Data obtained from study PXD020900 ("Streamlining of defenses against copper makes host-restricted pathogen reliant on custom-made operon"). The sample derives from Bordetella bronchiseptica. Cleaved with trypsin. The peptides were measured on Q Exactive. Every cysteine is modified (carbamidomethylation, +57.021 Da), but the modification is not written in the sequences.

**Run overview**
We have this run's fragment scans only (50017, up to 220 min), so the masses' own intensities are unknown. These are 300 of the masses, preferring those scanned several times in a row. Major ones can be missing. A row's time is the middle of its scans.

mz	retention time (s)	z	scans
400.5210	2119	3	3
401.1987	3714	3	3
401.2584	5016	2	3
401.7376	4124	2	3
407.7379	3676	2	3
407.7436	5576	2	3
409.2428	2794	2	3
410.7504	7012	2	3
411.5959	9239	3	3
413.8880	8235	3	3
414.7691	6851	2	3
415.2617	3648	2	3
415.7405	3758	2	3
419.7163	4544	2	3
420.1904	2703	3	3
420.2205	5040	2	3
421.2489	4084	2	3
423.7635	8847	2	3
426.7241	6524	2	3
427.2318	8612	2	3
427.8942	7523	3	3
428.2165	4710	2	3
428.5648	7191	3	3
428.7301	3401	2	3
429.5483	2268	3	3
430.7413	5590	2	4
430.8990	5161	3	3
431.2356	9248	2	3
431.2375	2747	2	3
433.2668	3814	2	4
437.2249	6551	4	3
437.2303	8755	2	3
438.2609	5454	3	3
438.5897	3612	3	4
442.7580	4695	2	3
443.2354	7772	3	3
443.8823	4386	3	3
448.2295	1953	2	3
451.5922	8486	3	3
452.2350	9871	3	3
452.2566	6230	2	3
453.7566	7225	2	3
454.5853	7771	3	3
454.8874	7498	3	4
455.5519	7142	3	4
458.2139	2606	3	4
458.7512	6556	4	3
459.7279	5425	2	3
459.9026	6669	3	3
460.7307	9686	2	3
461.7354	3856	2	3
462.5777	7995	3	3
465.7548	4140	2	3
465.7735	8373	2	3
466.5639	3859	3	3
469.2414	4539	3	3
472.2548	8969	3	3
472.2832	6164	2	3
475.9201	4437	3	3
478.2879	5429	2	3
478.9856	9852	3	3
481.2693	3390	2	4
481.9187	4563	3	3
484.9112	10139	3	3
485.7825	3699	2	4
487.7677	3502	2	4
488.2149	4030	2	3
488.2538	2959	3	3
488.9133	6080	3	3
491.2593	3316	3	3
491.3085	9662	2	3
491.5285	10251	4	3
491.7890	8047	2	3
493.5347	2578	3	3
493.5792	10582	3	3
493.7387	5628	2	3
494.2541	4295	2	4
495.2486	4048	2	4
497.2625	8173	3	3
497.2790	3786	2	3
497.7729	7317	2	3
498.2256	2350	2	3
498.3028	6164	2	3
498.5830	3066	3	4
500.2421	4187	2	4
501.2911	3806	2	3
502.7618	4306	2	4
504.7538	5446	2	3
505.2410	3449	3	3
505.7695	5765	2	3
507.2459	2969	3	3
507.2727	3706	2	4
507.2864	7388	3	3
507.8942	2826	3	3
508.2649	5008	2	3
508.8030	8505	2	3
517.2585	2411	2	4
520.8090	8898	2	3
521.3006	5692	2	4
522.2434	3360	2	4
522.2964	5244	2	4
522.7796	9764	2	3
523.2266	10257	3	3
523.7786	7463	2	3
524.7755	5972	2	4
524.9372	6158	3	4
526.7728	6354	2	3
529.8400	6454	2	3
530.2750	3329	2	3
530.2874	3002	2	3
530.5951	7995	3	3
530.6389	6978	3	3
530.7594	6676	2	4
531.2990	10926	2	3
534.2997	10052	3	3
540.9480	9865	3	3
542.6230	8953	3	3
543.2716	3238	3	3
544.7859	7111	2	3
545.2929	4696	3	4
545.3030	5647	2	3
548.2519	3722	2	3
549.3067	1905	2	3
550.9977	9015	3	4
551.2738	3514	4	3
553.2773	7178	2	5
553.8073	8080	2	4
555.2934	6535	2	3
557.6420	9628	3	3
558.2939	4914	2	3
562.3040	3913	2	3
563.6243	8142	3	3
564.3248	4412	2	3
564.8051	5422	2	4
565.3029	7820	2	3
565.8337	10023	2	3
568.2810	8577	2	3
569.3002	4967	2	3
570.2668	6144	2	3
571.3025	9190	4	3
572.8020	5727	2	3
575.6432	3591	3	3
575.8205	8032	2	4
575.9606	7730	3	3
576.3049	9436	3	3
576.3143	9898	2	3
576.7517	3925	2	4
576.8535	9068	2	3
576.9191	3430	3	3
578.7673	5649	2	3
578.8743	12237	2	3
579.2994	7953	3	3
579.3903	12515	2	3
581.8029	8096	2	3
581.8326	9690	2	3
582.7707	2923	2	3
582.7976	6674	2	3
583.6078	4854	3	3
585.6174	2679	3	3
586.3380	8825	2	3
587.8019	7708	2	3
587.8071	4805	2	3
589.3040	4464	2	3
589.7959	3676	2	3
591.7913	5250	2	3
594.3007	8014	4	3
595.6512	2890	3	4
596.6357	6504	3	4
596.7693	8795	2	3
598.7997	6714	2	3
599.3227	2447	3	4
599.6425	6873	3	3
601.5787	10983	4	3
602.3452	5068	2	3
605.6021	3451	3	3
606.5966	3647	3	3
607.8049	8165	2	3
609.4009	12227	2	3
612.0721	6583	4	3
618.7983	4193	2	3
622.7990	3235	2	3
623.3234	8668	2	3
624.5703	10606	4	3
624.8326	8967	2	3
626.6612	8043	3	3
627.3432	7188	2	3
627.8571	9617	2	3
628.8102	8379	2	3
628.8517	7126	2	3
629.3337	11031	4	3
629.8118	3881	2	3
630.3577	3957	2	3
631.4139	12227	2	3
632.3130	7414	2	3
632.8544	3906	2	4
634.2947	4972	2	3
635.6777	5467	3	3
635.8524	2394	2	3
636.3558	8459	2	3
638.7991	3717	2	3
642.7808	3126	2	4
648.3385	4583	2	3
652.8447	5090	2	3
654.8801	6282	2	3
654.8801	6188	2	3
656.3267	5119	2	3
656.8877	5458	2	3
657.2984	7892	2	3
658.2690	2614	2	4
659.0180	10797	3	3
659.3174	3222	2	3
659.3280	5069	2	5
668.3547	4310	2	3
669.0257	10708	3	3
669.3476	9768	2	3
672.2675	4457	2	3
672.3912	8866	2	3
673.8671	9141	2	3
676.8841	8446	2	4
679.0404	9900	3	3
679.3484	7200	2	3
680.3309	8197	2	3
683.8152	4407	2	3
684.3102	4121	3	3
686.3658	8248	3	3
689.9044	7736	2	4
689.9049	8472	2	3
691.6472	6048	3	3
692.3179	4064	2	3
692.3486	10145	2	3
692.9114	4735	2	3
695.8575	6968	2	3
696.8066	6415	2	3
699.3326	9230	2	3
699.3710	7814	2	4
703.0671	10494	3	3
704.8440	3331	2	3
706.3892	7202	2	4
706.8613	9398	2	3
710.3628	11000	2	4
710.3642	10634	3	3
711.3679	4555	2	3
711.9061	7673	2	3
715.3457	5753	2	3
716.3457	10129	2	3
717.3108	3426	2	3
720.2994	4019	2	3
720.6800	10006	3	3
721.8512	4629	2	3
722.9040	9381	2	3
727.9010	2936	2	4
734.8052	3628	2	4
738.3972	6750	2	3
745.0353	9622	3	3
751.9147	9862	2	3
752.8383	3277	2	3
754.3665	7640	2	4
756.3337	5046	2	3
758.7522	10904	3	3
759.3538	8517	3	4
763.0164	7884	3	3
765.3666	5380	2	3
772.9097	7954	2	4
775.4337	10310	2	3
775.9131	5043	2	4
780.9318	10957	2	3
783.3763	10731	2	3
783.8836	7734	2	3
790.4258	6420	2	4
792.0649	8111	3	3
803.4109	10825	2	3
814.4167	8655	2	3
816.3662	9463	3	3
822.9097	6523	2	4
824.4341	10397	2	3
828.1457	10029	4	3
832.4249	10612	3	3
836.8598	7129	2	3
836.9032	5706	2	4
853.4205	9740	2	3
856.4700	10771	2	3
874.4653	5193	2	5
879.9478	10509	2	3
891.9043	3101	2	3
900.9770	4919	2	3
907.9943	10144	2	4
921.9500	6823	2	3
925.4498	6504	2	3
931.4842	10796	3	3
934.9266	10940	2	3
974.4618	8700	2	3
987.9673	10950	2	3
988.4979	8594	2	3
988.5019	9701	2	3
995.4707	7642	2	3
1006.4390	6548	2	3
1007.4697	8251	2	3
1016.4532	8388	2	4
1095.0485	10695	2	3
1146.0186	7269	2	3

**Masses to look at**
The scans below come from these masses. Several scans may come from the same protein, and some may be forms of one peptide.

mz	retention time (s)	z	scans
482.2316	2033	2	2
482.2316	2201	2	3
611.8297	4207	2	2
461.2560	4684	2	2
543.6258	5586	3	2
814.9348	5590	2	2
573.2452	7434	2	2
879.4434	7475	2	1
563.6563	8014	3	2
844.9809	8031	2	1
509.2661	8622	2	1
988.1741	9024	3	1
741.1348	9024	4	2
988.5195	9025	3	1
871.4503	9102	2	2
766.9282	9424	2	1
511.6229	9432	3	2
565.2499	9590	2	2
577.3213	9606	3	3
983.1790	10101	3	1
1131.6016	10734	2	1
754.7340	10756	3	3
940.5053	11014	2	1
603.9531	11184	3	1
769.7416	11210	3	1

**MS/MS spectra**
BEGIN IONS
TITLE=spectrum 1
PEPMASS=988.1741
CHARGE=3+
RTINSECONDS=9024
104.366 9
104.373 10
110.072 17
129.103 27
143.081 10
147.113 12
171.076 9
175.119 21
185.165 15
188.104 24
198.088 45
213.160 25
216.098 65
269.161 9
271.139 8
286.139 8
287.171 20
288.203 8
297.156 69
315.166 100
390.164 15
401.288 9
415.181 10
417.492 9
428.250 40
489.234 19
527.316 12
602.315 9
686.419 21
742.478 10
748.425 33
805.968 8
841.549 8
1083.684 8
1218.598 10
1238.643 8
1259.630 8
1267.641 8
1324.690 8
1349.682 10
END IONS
Assignment: NTVIVMTSNLGSQHIQSM(+15.99)AGKPYEVIK at M+1 (unlikely) / NTVIVMTSNLGSQ(+0.98)HIQSM(+15.99)AGKPYEVIK (unlikely) / NTVIVMTSNLGSQHIQ(+0.98)SM(+15.99)AGKPYEVIK (unlikely) / NTVIVMTSN(+0.98)LGSQHIQSM(+15.99)AGKPYEVIK (unlikely)
Source protein: Chaperone protein ClpB (clpB, Q7WHB6)
Peak identities (best match): immonium H (110.072), y1-H2O (129.103), y1 (147.113), int VI-CO (185.165), a2 (188.104), b2-H2O (198.088), int VI (213.160), b2 (216.098), a3 (287.171), b3-H2O (297.156), b3 (315.166), int PYE (390.164), b4 (428.250), int PYEV (489.234), b5 (527.316), int PYEVI (602.315), y6 (748.425), y11 (1238.643), y23++ (1267.641), y12-NH3 (1349.682)

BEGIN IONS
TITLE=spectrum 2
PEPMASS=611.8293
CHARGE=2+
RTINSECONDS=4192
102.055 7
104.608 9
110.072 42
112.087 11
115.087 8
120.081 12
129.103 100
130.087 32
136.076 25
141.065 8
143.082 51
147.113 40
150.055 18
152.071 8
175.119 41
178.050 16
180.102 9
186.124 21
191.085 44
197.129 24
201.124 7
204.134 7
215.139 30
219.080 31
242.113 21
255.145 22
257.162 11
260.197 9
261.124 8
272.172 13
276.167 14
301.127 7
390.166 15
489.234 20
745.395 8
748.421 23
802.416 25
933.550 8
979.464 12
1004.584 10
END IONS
Assignment: SMAGKPYEVIK (confident)
Source protein: Chaperone protein ClpB (clpB, Q7WHB6)
Peak identities: immonium E (102.055), y1-H2O (129.103), y1-NH3 (130.087), immonium Y (136.076), y1 (147.113), a2 (191.085), b2 (219.080), int AGK (257.162), y2 (260.197), int PYE (390.166), int PYEV (489.234), y6 (748.421), y8 (933.550), y9 (1004.584)

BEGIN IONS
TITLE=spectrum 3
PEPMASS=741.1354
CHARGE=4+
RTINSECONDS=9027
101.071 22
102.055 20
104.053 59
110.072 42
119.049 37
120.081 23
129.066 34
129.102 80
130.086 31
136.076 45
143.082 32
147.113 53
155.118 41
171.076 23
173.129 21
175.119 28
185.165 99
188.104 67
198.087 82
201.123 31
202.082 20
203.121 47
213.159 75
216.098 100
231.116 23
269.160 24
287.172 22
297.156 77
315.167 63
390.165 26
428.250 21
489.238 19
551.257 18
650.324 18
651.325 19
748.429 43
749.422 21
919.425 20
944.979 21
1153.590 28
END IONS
Assignment: NTVIVMTSNLGSQHIQSM(+15.99)AGKPYEVIK (possible)
Source protein: Chaperone protein ClpB (clpB, Q7WHB6), if the peptide is right
Peak identities: immonium Q (101.071), immonium E (102.055), immonium M (104.053), immonium H (110.072), int AG (129.066), y1-H2O (129.102), y1-NH3 (130.086), immonium Y (136.076), y1 (147.113), int TV-CO (173.129), int VI-CO (185.165), a2 (188.104), b2-H2O (198.087), int TV (201.123), int SN (202.082), int VM-CO (203.121), int VI (213.159), b2 (216.098), int VM (231.116), a3 (287.172), b3-H2O (297.156), b3 (315.167), int PYE (390.165), b4 (428.250), int PYEV (489.238), y6 (748.429), y17++ (944.979)

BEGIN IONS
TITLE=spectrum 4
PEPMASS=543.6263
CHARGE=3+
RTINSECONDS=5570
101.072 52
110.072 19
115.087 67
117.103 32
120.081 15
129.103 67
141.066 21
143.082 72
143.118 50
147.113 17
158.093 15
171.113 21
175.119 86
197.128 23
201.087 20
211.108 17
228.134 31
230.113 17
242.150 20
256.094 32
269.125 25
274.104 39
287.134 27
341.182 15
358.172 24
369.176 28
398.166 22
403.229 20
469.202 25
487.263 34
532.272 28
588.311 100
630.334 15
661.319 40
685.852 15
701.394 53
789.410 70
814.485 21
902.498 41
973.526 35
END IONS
Assignment: AAVQGTQAIKEEIDR (confident)
Source protein: Chaperone protein ClpB (clpB, Q7WHB6)
Peak identities: immonium Q (101.072), a2 (115.087), b2 (143.082), int AV-CO (143.118), y1-NH3 (158.093), int AV (171.113), y1 (175.119), int VQ (228.134), int TQ (230.113), b3 (242.150), int QGT-H2O (269.125), int QGT (287.134), int GTQA (358.172), y3 (403.229), y4 (532.272), y11++ (630.334), y5 (661.319), y12-NH3++ (685.852), y6 (789.410), y7 (902.498), y8 (973.526)
Further peaks fit a co-eluting peptide: DGTLITGPSAR, charge 2, m/z 544.29; its peaks: b3 (274.104), y5 (487.263), y6 (588.311), y7 (701.394)

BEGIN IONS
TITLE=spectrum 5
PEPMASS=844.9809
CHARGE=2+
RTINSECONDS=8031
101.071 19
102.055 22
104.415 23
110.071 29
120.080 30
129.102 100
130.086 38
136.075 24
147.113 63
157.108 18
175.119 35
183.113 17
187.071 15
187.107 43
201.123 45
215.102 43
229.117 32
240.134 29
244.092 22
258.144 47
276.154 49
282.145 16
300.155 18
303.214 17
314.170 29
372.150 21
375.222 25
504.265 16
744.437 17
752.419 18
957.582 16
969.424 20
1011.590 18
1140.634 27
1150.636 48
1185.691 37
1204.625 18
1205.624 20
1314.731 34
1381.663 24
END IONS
Assignment: RKPYSVILLDEVEK (probable)
Source protein: Chaperone protein ClpB (clpB, Q7WHB6)
Peak identities: immonium E (102.055), y1-H2O (129.102), y1-NH3 (130.086), immonium Y (136.075), y1 (147.113), y2-H2O (258.144), y2 (276.154), y3 (375.222), y4 (504.265), b8 (957.582), b10 (1185.691), b11 (1314.731)

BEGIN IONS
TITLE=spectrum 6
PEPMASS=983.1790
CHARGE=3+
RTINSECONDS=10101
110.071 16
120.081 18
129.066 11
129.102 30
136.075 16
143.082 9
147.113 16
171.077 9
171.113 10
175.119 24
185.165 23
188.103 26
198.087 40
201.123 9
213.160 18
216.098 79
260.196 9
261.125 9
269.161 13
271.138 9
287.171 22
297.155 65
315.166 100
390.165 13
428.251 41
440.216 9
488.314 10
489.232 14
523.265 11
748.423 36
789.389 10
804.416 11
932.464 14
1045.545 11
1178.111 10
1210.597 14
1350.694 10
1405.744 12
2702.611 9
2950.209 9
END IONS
Assignment: NTVIVMTSN(+0.98)LGSQHIQSMAGKPYEVIK at M+1 (possible) / NTVIVMTSNLGSQ(+0.98)HIQSMAGKPYEVIK at M+1 (unlikely) / NTVIVMTSNLGSQHIQSMAGKPYEVIK at M+2 (unlikely)
Either deamidation, or the instrument picked a heavier isotope.
Source protein: Chaperone protein ClpB (clpB, Q7WHB6)
Peak identities (best match): immonium H (110.071), int AG (129.066), y1-H2O (129.102), immonium Y (136.075), y1 (147.113), int LG (171.113), int VI-CO (185.165), a2 (188.103), b2-H2O (198.087), int TV (201.123), int VI (213.160), b2 (216.098), y2 (260.196), int PY (261.125), a3 (287.171), b3-H2O (297.155), b3 (315.166), int PYE (390.165), b4 (428.251), int PYEV (489.232), y6 (748.423), y22++ (1210.597)

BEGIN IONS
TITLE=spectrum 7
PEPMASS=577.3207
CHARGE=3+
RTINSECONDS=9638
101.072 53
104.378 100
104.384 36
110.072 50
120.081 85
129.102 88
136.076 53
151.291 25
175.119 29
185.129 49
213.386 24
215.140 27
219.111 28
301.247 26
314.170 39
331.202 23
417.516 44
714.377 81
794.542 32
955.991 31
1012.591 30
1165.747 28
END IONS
Assignment: LAELQYGKLPELEAR (probable)
Source protein: Chaperone protein ClpB (clpB, Q7WHB6)
Peak identities: immonium Q (101.072), immonium Y (136.076), y1 (175.119), b2 (185.129), b3 (314.170), y6 (714.377), y9 (1012.591)

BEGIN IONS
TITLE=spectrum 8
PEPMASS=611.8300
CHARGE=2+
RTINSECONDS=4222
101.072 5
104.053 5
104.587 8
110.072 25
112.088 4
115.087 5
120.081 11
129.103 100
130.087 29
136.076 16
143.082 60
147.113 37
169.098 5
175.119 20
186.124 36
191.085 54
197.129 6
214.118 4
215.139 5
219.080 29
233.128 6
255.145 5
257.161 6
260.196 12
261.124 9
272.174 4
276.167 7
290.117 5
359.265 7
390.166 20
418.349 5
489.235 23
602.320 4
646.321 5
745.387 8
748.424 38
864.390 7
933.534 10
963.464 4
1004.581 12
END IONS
Same precursor as scan 2. Shared peaks include that scan's b2, y1, y2, y6, y8 and y9.
Assignment: SMAGKPYEVIK (confident)
Source protein: Chaperone protein ClpB (clpB, Q7WHB6)
Peak identities: immonium M (104.053), y1-H2O (129.103), y1-NH3 (130.087), immonium Y (136.076), y1 (147.113), a2 (191.085), b2 (219.080), int AGK (257.161), y2 (260.196), b3 (290.117), y3 (359.265), int PYE (390.166), int PYEV (489.235), int PYEVI (602.320), y6 (748.424), b8 (864.390), y8 (933.534), b9 (963.464), y9 (1004.581)

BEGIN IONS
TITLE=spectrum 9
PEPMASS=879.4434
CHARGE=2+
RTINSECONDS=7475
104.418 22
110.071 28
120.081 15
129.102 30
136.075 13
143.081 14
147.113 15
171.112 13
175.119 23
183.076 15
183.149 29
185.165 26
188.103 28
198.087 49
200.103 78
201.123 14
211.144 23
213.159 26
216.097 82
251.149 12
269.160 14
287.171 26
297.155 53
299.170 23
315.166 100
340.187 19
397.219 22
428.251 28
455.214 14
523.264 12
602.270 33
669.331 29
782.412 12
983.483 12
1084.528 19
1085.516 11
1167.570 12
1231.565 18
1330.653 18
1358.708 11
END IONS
Assignment: NTVIVM(+15.99)TSNLGSQHIQ (confident)
Source protein: Chaperone protein ClpB (clpB, Q7WHB6)
Peak identities: immonium H (110.071), int LG (171.112), int VI-CO (185.165), a2 (188.103), b2-H2O (198.087), int TV (201.123), int VI (213.159), b2 (216.097), int HI (251.149), a3 (287.171), b3-H2O (297.155), b3 (315.166), y3 (397.219), b4 (428.251), y6 (669.331), y7 (782.412), y9 (983.483), y10 (1084.528), y11-CH4SO (1167.570), y11 (1231.565), y12 (1330.653)

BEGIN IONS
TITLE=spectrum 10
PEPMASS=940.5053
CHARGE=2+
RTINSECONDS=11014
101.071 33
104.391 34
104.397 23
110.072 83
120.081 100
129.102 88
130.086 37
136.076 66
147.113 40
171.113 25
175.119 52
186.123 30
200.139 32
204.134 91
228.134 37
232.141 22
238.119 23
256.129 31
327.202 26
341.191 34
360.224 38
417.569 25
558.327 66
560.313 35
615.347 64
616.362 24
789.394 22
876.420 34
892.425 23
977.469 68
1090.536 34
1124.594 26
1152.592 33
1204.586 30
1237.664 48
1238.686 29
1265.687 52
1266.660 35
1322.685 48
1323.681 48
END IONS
Assignment: PSRPYGSFLFLGPTGVGK (confident)
Source protein: Chaperone protein ClpB (clpB, Q7WHB6)
Peak identities: immonium F (120.081), y1-H2O (129.102), y1-NH3 (130.086), immonium Y (136.076), y1 (147.113), int LG (171.113), y2-H2O (186.123), y2 (204.134), int GPT-H2O (238.119), int GPT (256.129), b3 (341.191), y4 (360.224), y6 (558.327), y7 (615.347), b15++ (789.394), b8 (892.425), a10 (1124.594), b10 (1152.592), a11 (1237.664), b11 (1265.687), b12 (1322.685), b12 isotope (1323.681)

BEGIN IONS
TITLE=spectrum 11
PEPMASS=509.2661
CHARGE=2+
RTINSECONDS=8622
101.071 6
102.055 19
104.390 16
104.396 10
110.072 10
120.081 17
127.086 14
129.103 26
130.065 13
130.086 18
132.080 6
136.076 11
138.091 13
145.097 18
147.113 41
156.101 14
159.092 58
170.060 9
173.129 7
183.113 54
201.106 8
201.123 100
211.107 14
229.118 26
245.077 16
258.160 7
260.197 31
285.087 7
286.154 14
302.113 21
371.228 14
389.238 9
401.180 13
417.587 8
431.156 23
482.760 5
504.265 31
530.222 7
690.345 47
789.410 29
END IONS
Assignment: EVVWDELK (confident)
Source protein: Chaperone protein ClpB (clpB, Q7WHB6)
Peak identities: a1 (102.055), y1-H2O (129.103), y1-NH3 (130.086), y1 (147.113), immonium W (159.092), a2 (201.123), b2-H2O (211.107), b2 (229.118), int DE (245.077), int VW-CO (258.160), y2 (260.197), int VW (286.154), int WD (302.113), y3-H2O (371.228), y3 (389.238), int VWD (401.180), int WDE (431.156), y4 (504.265), int VWDE (530.222), y5 (690.345), y6 (789.410)

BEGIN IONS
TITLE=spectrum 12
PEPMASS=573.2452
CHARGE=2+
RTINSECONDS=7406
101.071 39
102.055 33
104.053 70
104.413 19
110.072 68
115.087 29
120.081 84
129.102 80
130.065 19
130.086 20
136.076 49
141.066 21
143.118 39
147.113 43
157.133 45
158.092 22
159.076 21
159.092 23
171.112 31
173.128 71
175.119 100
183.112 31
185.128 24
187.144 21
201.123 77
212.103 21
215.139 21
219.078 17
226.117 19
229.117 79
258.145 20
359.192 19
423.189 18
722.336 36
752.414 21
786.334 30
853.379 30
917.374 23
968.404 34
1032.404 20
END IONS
Assignment: IDMSEFM(+15.99)EK (confident)
Source protein: Chaperone protein ClpB (clpB, Q7WHB6)
Peak identities: immonium E (102.055), immonium M (104.053), immonium F (120.081), y1-H2O (129.102), y1-NH3 (130.086), y1 (147.113), a2 (201.123), b2 (229.117), y2-H2O (258.145), y3-CH4SO (359.192), y3 (423.189), y6-CH4SO (722.336), y6 (786.334), y7-CH4SO (853.379), y7 (917.374), y8-CH4SO (968.404), y8 (1032.404)

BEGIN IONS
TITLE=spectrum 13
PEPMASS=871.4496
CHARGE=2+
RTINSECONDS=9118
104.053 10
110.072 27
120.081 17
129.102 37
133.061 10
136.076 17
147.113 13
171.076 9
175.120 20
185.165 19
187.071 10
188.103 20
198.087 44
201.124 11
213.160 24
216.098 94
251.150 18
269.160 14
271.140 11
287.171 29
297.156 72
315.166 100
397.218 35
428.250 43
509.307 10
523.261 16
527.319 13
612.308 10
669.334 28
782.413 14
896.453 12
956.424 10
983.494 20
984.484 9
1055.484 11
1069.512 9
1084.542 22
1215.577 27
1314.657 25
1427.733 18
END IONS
Against scan 9, the neutral mass is about 15.99 Da lighter. The peaks in common include that scan's b2, b3, b4, y3, y6, y7, y9 and y10. Moved by the same mass: scan 9's y11 to 1215.577, y12 to 1314.657.
Assignment: NTVIVMTSNLGSQHIQ (confident)
Source protein: Chaperone protein ClpB (clpB, Q7WHB6)
Peak identities: immonium M (104.053), immonium H (110.072), int VI-CO (185.165), a2 (188.103), b2-H2O (198.087), int TV (201.124), int VI (213.160), b2 (216.098), int HI (251.150), a3 (287.171), b3-H2O (297.156), b3 (315.166), y3 (397.218), b4 (428.250), b5-H2O (509.307), b5 (527.319), y5 (612.308), y6 (669.334), y7 (782.413), y8 (896.453), y9 (983.494), y10 (1084.542), y11 (1215.577), y12 (1314.657), y13 (1427.733)

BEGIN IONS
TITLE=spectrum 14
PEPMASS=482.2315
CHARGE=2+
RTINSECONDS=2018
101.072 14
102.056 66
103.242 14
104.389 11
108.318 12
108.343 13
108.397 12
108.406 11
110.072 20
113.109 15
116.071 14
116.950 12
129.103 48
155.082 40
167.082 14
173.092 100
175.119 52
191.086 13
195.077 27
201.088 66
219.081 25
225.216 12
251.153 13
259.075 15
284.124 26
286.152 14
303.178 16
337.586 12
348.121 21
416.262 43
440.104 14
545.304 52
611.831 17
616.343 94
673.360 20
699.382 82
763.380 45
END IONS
Assignment: AEM(+15.99)AELQR (confident)
Source protein: Chaperone protein ClpB (clpB, Q7WHB6)
Peak identities: immonium Q (101.072), immonium E (102.056), a2 (173.092), y1 (175.119), int M(+15.99)A-CO (191.086), b2 (201.088), int M(+15.99)A (219.081), b3-CH4SO (284.124), y2-NH3 (286.152), y2 (303.178), b3 (348.121), y3 (416.262), y4 (545.304), y5 (616.343), y6-CH4SO (699.382), y6 (763.380)

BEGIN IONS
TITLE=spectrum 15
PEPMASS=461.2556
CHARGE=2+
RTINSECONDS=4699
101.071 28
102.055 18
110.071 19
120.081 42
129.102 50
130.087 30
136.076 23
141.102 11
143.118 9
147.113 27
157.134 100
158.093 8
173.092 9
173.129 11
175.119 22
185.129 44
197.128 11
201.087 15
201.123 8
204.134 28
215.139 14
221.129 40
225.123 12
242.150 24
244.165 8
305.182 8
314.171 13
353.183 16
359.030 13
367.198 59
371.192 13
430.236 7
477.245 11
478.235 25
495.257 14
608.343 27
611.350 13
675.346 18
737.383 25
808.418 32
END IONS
Assignment: LAELQYGK (confident)
Source protein: Chaperone protein ClpB (clpB, Q7WHB6)
Peak identities: immonium Q (101.071), immonium E (102.055), y1-H2O (129.102), y1-NH3 (130.087), immonium Y (136.076), y1 (147.113), a2 (157.134), int AE-CO (173.092), b2 (185.129), int AE (201.087), y2 (204.134), int LQ (242.150), b3 (314.171), int ELQ-H2O (353.183), y3 (367.198), int ELQ (371.192), y4-H2O (477.245), y4-NH3 (478.235), y4 (495.257), y5 (608.343), y6 (737.383), y7 (808.418)

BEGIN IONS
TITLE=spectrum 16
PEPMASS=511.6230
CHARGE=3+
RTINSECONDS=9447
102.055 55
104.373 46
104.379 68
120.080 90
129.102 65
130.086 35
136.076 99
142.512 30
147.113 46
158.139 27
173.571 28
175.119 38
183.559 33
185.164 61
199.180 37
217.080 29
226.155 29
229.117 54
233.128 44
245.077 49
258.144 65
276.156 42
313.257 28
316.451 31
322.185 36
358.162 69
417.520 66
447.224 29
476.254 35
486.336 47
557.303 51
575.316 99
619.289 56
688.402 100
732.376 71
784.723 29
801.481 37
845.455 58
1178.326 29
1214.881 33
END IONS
Compared with scan 5, the neutral mass is about 156.10 Da lighter. The peaks in common include scan 5's y1 and y2. Shifted by that mass: that scan's b8 to 801.481 (b7 here).
Assignment: KPYSVILLDEVEK (confident)
Source protein: Chaperone protein ClpB (clpB, Q7WHB6)
Peak identities: immonium E (102.055), y1-H2O (129.102), y1-NH3 (130.086), immonium Y (136.076), y1 (147.113), int DE-CO (217.080), b2 (226.155), int LD (229.117), int DE (245.077), y2-H2O (258.144), y2 (276.156), int LDE (358.162), int PYSV (447.224), b4 (476.254), b5-H2O (557.303), b5 (575.316), y5 (619.289), b6 (688.402), y6 (732.376), b7 (801.481), y7 (845.455)

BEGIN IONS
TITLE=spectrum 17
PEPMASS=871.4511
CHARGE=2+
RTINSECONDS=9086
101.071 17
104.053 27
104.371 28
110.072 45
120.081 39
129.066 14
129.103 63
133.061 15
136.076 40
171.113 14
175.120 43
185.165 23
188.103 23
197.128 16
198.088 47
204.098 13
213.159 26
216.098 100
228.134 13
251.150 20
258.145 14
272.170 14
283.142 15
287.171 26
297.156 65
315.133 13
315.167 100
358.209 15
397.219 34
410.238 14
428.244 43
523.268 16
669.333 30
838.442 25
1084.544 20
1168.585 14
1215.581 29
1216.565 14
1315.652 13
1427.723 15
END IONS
Same precursor as scan 13. Recurring here: scan 13's b2, b3, y3, y6, y10, y11 and y13.
Assignment: NTVIVMTSNLGSQHIQ (probable)
Source protein: Chaperone protein ClpB (clpB, Q7WHB6)
Peak identities: immonium Q (101.071), immonium M (104.053), immonium H (110.072), y1-H2O (129.066), int LG (171.113), int VI-CO (185.165), a2 (188.103), b2-H2O (198.088), int VI (213.159), b2 (216.098), int NL (228.134), int HI (251.150), int LGS (258.145), a3 (287.171), b3-H2O (297.156), b3 (315.167), y3 (397.219), b4-H2O (410.238), y6 (669.333), y10 (1084.544), y11 (1215.581), y13 (1427.723)

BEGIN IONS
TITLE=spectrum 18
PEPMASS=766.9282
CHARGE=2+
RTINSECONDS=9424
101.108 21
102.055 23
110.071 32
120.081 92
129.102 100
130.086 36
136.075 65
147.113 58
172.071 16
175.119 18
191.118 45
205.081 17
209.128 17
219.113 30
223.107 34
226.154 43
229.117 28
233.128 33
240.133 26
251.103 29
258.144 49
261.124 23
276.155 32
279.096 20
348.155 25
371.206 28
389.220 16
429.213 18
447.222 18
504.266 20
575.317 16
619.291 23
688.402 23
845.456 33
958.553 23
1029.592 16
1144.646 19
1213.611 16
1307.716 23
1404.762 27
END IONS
The same neutral mass as scan 16, in a different charge state and at about the same time. The peaks in common include scan 16's b2, b5, b6, y1, y2, y5 and y7.
Assignment: KPYSVILLDEVEK (confident)
Source protein: Chaperone protein ClpB (clpB, Q7WHB6)
Peak identities: a1 (101.108), immonium E (102.055), y1-H2O (129.102), y1-NH3 (130.086), immonium Y (136.075), y1 (147.113), b2-NH3 (209.128), int YS-CO (223.107), b2 (226.154), int LD (229.117), int PY-CO (233.128), int YS (251.103), y2-H2O (258.144), int PY (261.124), y2 (276.155), int PYS (348.155), b3-H2O (371.206), b3 (389.220), int PYSV (447.222), y4 (504.266), b5 (575.317), y5 (619.291), b6 (688.402), y7 (845.456), y8 (958.553), b9 (1029.592), y10 (1144.646), y11 (1307.716), y12 (1404.762)

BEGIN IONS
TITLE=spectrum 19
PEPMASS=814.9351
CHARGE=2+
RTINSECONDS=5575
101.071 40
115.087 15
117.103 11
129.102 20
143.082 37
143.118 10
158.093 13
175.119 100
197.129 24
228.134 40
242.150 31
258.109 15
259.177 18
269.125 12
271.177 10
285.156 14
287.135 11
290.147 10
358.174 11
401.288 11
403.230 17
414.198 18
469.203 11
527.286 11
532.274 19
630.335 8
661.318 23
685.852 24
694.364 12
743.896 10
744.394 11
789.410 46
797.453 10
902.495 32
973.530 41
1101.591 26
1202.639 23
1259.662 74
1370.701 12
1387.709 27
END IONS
The same neutral mass as scan 4, at another charge and at about the same time. The peaks in common include scan 4's y1, y3, y4, y5, y6, y7, y8 and y11++.
Assignment: AAVQGTQAIKEEIDR (confident)
Source protein: Chaperone protein ClpB (clpB, Q7WHB6)
Peak identities: immonium Q (101.071), a2 (115.087), b2 (143.082), y1-NH3 (158.093), y1 (175.119), int VQ (228.134), b3 (242.150), int QGT-H2O (269.125), int VQG (285.156), int QGT (287.135), y2 (290.147), int GTQA (358.174), y3 (403.230), y4 (532.274), y11++ (630.335), y5 (661.318), y12-NH3++ (685.852), y12++ (694.364), y13++ (743.896), y13++ isotope (744.394), y6 (789.410), y7 (902.495), y8 (973.530), y9 (1101.591), y10 (1202.639), y11 (1259.662), y12-NH3 (1370.701), y12 (1387.709)

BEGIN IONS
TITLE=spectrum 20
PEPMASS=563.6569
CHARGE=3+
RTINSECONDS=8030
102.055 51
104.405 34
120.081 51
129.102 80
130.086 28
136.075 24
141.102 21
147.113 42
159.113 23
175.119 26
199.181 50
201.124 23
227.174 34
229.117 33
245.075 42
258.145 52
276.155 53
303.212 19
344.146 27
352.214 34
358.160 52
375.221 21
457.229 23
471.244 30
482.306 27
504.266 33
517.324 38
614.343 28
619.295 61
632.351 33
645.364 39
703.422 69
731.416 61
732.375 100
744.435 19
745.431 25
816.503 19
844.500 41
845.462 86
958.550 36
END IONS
The same neutral mass as scan 5, at another charge and at about the same time. Shared peaks include scan 5's y1, y2, y3 and y4.
Assignment: RKPYSVILLDEVEK (confident)
Source protein: Chaperone protein ClpB (clpB, Q7WHB6)
Peak identities: immonium E (102.055), y1-H2O (129.102), y1-NH3 (130.086), immonium Y (136.075), y1 (147.113), int IL-CO (199.181), int LD-CO (201.124), int IL (227.174), int LD (229.117), int DE (245.075), y2-H2O (258.145), y2 (276.155), int DEV (344.146), int LDE (358.160), y3 (375.221), int LDEV (457.229), int LLDE (471.244), y4 (504.266), b5-H2O (614.343), y5 (619.295), b5 (632.351), a6 (703.422), b6 (731.416), y6 (732.375), a7 (816.503), b7 (844.500), y7 (845.462), y8 (958.550)

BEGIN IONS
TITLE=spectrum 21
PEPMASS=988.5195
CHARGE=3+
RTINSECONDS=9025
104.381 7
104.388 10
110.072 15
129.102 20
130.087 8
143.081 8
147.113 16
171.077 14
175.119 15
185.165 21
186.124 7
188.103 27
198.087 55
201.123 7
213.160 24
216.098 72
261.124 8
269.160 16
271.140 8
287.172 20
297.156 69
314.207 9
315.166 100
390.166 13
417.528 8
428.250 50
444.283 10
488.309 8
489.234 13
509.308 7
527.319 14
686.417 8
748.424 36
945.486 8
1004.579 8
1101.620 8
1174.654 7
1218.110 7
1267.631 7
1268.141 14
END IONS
Assignment: NTVIVMTSNLGSQHIQSM(+15.99)AGKPYEVIK at M+2 (likely) / NTVIVM(+15.99)TSNLGSQHIQSMAGKPYEVIK at M+2 (unlikely)
Too few site-determining ions to place the modification firmly.
Source protein: Chaperone protein ClpB (clpB, Q7WHB6)
Peak identities (best match): immonium H (110.072), y1-H2O (129.102), y1-NH3 (130.087), y1 (147.113), int VI-CO (185.165), int GK (186.124), a2 (188.103), b2-H2O (198.087), int TV (201.123), int VI (213.160), b2 (216.098), int PY (261.124), a3 (287.172), b3-H2O (297.156), int TVI (314.207), b3 (315.166), int PYE (390.166), b4 (428.250), y4 (488.309), int PYEV (489.234), b5-H2O (509.308), b5 (527.319), y6 (748.424), y9 (1004.579), y11-CH4SO (1174.654), y22++ (1218.110), y23++ (1267.631), y23++ isotope (1268.141)

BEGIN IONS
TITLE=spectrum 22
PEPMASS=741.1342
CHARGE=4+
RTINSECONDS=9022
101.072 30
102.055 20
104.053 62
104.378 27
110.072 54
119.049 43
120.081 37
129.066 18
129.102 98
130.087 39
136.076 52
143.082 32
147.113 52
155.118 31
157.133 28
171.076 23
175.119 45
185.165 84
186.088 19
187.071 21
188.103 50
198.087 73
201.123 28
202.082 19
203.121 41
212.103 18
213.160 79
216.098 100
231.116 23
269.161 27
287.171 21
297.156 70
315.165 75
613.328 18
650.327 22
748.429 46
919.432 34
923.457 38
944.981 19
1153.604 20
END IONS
Assignment: NTVIVMTSNLGSQHIQSM(+15.99)AGKPYEVIK (possible)
Source protein: Chaperone protein ClpB (clpB, Q7WHB6), if the peptide is right
Peak identities: immonium Q (101.072), immonium E (102.055), immonium M (104.053), immonium H (110.072), int AG (129.066), y1-H2O (129.102), y1-NH3 (130.087), immonium Y (136.076), y1 (147.113), int VI-CO (185.165), a2 (188.103), b2-H2O (198.087), int TV (201.123), int SN (202.082), int VM-CO (203.121), int VI (213.160), b2 (216.098), int VM (231.116), a3 (287.171), b3-H2O (297.156), b3 (315.165), y6 (748.429), y17++ (944.981)

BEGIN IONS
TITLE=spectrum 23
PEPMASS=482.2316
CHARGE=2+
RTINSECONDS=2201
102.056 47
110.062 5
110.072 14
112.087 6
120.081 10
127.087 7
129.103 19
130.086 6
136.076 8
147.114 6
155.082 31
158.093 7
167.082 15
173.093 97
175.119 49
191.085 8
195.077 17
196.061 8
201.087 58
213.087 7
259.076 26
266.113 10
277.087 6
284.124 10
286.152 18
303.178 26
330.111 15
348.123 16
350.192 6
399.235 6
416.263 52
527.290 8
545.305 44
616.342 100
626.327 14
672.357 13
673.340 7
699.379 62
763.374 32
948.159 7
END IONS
The same precursor as scan 14, but 3 min later. Shared peaks include scan 14's b2, b3, y1, y2, y3, y4, y5 and y6.
Assignment: AEM(+15.99)AELQR (confident)
Source protein: Chaperone protein ClpB (clpB, Q7WHB6)
Peak identities: immonium E (102.056), immonium R-NH3 (112.087), y1-NH3 (158.093), a2 (173.093), y1 (175.119), b2 (201.087), int EM(+15.99)-H2O (259.076), int EM(+15.99) (277.087), b3-CH4SO (284.124), y2-NH3 (286.152), y2 (303.178), b3-H2O (330.111), b3 (348.123), y3-NH3 (399.235), y3 (416.263), y4-H2O (527.290), y4 (545.305), y5 (616.342), y6-CH4SO (699.379), y6 (763.374)

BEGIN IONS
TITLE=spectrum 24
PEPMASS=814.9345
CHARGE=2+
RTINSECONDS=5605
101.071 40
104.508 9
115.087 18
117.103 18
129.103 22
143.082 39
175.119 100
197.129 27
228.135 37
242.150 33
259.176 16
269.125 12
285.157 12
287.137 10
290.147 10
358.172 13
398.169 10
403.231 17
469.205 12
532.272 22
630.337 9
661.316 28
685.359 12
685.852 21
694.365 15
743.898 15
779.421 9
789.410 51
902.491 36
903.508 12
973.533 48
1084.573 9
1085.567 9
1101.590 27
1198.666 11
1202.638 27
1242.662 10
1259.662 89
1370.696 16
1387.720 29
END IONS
The same precursor as scan 19. Shared peaks include that scan's y8, y9, y10, y11, y11++, y12, y12++ and y13++.
Assignment: AAVQGTQAIKEEIDR (confident)
Source protein: Chaperone protein ClpB (clpB, Q7WHB6)
Peak identities: immonium Q (101.071), a2 (115.087), b2 (143.082), y1 (175.119), int VQ (228.135), b3 (242.150), int QGT-H2O (269.125), int VQG (285.157), int QGT (287.137), y2 (290.147), int GTQA (358.172), y3 (403.231), y4 (532.272), y11++ (630.337), y5 (661.316), y12-H2O++ (685.359), y12-NH3++ (685.852), y12++ (694.365), y13++ (743.898), y14++ (779.421), y6 (789.410), y7 (902.491), y8 (973.533), y9-NH3 (1084.573), y9 (1101.590), y10 (1202.638), y11 (1259.662), y12-NH3 (1370.696), y12 (1387.720)

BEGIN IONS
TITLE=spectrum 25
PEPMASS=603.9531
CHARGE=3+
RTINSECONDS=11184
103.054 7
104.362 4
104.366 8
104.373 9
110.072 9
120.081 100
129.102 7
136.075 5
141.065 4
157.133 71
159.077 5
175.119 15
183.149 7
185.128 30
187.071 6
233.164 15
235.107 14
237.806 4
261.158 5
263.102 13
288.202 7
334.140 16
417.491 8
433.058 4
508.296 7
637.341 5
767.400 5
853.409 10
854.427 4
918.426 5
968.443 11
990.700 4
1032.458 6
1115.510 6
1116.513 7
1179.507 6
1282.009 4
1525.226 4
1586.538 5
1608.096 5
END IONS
Assignment: ALADFLFDSEEHM(+15.99)IR (probable)
Source protein: Chaperone protein ClpB (clpB, Q7WHB6)
Peak identities: immonium H (110.072), immonium F (120.081), a2 (157.133), int AD-CO (159.077), y1 (175.119), b2 (185.128), int AD (187.071), int FL-CO (233.164), int DF-CO (235.107), int FL (261.158), int DF (263.102), y2 (288.202), int ADF (334.140), y4-CH4SO (508.296), y5-CH4SO (637.341), y7-CH4SO (853.409), y8-CH4SO (968.443), y9-CH4SO (1115.510), y9-CH4SO isotope (1116.513), y9 (1179.507)

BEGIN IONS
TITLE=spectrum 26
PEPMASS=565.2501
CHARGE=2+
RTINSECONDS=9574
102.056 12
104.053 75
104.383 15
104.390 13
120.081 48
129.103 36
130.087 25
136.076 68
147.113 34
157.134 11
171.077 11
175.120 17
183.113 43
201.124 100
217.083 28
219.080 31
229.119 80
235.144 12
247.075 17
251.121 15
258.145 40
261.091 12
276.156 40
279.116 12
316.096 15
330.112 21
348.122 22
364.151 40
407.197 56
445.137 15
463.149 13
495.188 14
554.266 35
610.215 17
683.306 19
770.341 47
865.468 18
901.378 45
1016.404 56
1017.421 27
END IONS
Against scan 12, the neutral mass is about 15.99 Da lighter. Shared peaks include scan 12's b2 and y1. Moved by the same mass: scan 12's y3 to 407.197, y6 to 770.341, y7 to 901.378, y8 to 1016.404.
Assignment: IDMSEFMEK (confident)
Source protein: Chaperone protein ClpB (clpB, Q7WHB6)
Peak identities: immonium E (102.056), immonium M (104.053), immonium F (120.081), y1-H2O (129.103), y1-NH3 (130.087), y1 (147.113), a2 (201.124), int SE (217.083), int MS (219.080), b2 (229.119), int DM (247.075), int FM-CO (251.121), y2-H2O (258.145), int ME (261.091), y2 (276.156), int FM (279.116), int MSE-H2O (330.112), int MSE (348.122), int SEF (364.151), y3 (407.197), int DMSE (463.149), int MSEF (495.188), y4 (554.266), y5 (683.306), y6 (770.341), y7 (901.378), y8 (1016.404)

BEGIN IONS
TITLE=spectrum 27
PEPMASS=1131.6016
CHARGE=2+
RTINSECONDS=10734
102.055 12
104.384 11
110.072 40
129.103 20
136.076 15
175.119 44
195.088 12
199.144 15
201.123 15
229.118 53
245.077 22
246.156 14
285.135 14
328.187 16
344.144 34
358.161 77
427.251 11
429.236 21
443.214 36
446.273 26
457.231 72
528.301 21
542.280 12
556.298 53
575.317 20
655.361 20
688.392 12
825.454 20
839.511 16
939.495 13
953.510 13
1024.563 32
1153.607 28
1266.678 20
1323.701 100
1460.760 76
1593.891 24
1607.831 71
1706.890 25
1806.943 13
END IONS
Assignment: IDEVVVFHGLEAQHIESIAR (confident)
Source protein: Chaperone protein ClpB (clpB, Q7WHB6)
Peak identities: immonium E (102.055), immonium H (110.072), y1 (175.119), int HG (195.088), int VV (199.144), a2 (201.123), b2 (229.118), int DE (245.077), y2 (246.156), int FH (285.135), int EVV (328.187), int DEV (344.144), b3 (358.161), a4 (429.236), int DEVV (443.214), y4 (446.273), b4 (457.231), a5 (528.301), b5 (556.298), y5 (575.317), b6 (655.361), y6 (688.392), y7 (825.454), b8 (939.495), y8 (953.510), y9 (1024.563), y10 (1153.607), y11 (1266.678), y12 (1323.701), y13 (1460.760), y14 (1607.831), y15 (1706.890)

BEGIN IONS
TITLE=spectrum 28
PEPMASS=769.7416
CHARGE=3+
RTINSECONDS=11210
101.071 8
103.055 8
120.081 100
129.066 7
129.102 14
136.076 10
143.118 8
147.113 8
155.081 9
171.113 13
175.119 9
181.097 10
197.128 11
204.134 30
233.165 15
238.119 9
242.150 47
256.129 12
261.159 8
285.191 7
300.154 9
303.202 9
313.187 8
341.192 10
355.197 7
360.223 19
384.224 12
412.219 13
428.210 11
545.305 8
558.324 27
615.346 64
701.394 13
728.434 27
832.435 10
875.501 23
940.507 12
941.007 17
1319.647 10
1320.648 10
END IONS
Against scan 10, the neutral mass is about 427.21 Da heavier. Shared peaks include that scan's y1, y2, y4, y6 and y7. Shifted by that mass: that scan's b8 to 1319.647 (b13 here).
Assignment: AGLADPSRPYGSFLFLGPTGVGK (confident)
Source protein: Chaperone protein ClpB (clpB, Q7WHB6)
Peak identities: a2 (101.071), immonium F (120.081), b2 (129.066), y1-H2O (129.102), immonium Y (136.076), int GL-CO (143.118), y1 (147.113), int GP (155.081), int GL (171.113), y2 (204.134), int FL-CO (233.165), int GPT-H2O (238.119), b3 (242.150), int GPT (256.129), int FL (261.159), y3-H2O (285.191), int LAD (300.154), y3 (303.202), b4 (313.187), int PSR (341.192), int PTGV (355.197), y4 (360.223), int PTGVG (412.219), b5 (428.210), y6 (558.324), y7 (615.346), y8 (728.434), y9 (875.501), y18++ (940.507), y18++ isotope (941.007), b13 (1319.647), b13 isotope (1320.648)

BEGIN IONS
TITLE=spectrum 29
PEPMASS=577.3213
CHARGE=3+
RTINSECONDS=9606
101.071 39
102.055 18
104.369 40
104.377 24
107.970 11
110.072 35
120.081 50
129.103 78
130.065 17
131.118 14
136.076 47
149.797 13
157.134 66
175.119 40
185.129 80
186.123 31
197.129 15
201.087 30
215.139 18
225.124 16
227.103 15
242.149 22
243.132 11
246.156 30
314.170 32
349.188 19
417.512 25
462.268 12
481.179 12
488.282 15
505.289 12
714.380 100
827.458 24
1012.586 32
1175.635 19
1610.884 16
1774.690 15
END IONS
Same precursor as scan 7. Shared peaks include scan 7's b2, b3, y1, y6 and y9.
Assignment: LAELQYGKLPELEAR (confident)
Source protein: Chaperone protein ClpB (clpB, Q7WHB6)
Peak identities: immonium Q (101.071), immonium E (102.055), immonium Y (136.076), a2 (157.134), y1 (175.119), b2 (185.129), int GK (186.123), int AE (201.087), int EL-CO (215.139), int EL-H2O (225.124), int PE (227.103), int LQ (242.149), int EL (243.132), y2 (246.156), b3 (314.170), int YGK (349.188), int YGKL (462.268), y4 (488.282), y6 (714.380), y7 (827.458), y9 (1012.586), y10 (1175.635)

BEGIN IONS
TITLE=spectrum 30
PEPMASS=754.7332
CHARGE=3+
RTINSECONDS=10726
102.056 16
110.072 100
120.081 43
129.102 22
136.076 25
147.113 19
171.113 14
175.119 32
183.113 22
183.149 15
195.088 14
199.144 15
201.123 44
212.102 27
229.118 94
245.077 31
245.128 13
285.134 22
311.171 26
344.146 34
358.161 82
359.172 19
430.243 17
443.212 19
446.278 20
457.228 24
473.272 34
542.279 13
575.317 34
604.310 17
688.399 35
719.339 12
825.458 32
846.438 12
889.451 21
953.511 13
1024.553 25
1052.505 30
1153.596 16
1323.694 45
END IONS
Same neutral mass as scan 27, in a different charge state and at about the same time. Shared peaks include that scan's y4, y5, y6, y7, y8, y9, y10 and y12.
Assignment: IDEVVVFHGLEAQHIESIAR (confident)
Source protein: Chaperone protein ClpB (clpB, Q7WHB6)
Peak identities: immonium E (102.056), immonium H (110.072), immonium F (120.081), int GL (171.113), y1 (175.119), int HG (195.088), int VV (199.144), a2 (201.123), b2 (229.118), int DE (245.077), int FH (285.134), int DEV (344.146), b3 (358.161), int DEVV (443.212), y4 (446.278), b4 (457.228), y5 (575.317), y6 (688.399), y7 (825.458), y8 (953.511), y9 (1024.553), y10 (1153.596), y12 (1323.694)

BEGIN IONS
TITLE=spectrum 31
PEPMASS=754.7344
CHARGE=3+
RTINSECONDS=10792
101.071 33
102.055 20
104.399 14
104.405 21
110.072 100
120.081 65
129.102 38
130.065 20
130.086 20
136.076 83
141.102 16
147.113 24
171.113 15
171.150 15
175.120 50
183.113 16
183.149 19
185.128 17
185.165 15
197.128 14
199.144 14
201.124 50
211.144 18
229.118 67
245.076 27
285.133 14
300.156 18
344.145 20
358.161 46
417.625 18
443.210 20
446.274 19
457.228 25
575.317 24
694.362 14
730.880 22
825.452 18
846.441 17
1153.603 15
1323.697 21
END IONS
Same precursor as scan 30. Recurring here: that scan's b3, b4, y1, y4, y5, y7, y10 and y12.
Assignment: IDEVVVFHGLEAQHIESIAR (confident)
Source protein: Chaperone protein ClpB (clpB, Q7WHB6)
Peak identities: immonium Q (101.071), immonium E (102.055), immonium H (110.072), immonium F (120.081), int GL (171.113), int VV-CO (171.150), y1 (175.120), int IA (185.128), int VV (199.144), a2 (201.124), b2 (229.118), int DE (245.076), int FH (285.133), int GLE (300.156), int DEV (344.145), b3 (358.161), y4 (446.274), b4 (457.228), y5 (575.317), y13++ (730.880), y7 (825.452), y10 (1153.603), y12 (1323.697)

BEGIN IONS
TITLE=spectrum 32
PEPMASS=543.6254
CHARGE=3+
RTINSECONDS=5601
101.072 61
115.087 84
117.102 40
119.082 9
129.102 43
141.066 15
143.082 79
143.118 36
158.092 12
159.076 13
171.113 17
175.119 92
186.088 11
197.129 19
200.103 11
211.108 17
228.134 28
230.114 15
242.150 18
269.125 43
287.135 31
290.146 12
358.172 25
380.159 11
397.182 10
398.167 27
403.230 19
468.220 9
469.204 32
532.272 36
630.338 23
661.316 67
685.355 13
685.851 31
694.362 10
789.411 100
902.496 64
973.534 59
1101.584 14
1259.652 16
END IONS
Same neutral mass as scan 24, at another charge and at about the same time. Recurring here: scan 24's y5, y6, y7, y8, y9, y11, y11++ and y12++.
Assignment: AAVQGTQAIKEEIDR (confident)
Source protein: Chaperone protein ClpB (clpB, Q7WHB6)
Peak identities: immonium Q (101.072), a2 (115.087), int GT-H2O (141.066), b2 (143.082), int AV-CO (143.118), y1-NH3 (158.092), int GT (159.076), int AV (171.113), y1 (175.119), int QG (186.088), int QA (200.103), int VQ (228.134), int TQ (230.114), b3 (242.150), int QGT-H2O (269.125), int QGT (287.135), y2 (290.146), int GTQA (358.172), y3 (403.230), y4 (532.272), y11++ (630.338), y5 (661.316), y12-H2O++ (685.355), y12-NH3++ (685.851), y12++ (694.362), y6 (789.411), y7 (902.496), y8 (973.534), y9 (1101.584), y11 (1259.652)

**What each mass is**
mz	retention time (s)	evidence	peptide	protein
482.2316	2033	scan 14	AEM(+15.99)AELQR	clpB
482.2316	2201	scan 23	AEM(+15.99)AELQR	clpB
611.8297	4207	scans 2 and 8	SMAGKPYEVIK	clpB
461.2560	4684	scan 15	LAELQYGK	clpB
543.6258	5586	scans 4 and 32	AAVQGTQAIKEEIDR	clpB
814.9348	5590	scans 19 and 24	AAVQGTQAIKEEIDR	clpB
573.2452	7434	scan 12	IDMSEFM(+15.99)EK	clpB
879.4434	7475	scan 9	NTVIVM(+15.99)TSNLGSQHIQ	clpB
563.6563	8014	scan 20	RKPYSVILLDEVEK	clpB
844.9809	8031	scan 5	RKPYSVILLDEVEK	clpB
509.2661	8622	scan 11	EVVWDELK	clpB
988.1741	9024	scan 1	NTVIVMTSNLGSQHIQSM(+15.99)AGKPYEVIK at M+1 (modification uncertain)	clpB
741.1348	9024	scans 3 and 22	NTVIVMTSNLGSQHIQSM(+15.99)AGKPYEVIK (uncertain)	clpB, if the peptide is right
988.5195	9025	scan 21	NTVIVMTSNLGSQHIQSM(+15.99)AGKPYEVIK at M+2 (site uncertain)	clpB
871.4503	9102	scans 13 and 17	NTVIVMTSNLGSQHIQ	clpB
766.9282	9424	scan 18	KPYSVILLDEVEK	clpB
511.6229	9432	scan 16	KPYSVILLDEVEK	clpB
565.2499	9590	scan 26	IDMSEFMEK	clpB
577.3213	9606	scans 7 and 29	LAELQYGKLPELEAR	clpB
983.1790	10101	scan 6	NTVIVMTSN(+0.98)LGSQHIQSMAGKPYEVIK at M+1 (uncertain)	clpB
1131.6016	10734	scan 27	IDEVVVFHGLEAQHIESIAR	clpB
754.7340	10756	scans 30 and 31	IDEVVVFHGLEAQHIESIAR	clpB
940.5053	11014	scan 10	PSRPYGSFLFLGPTGVGK	clpB
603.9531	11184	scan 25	ALADFLFDSEEHM(+15.99)IR	clpB
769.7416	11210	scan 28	AGLADPSRPYGSFLFLGPTGVGK	clpB

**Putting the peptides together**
- Scans 1, 2, 4, 5, 6, 7, 8, 9, 10, 11, 12, 13, 14, 15, 16, 17, 18, 19, 20, 21, 23, 24, 25, 26, 27, 28, 29, 30, 31 and 32: 15 peptides of Chaperone protein ClpB (clpB, Q7WHB6). These scans cover residues 466-480, 483-490, 497-511, 595-617, 623-646, 674-687, 717-751 and 762-781 of its 865 residues. Scans 3 and 22 may belong here too.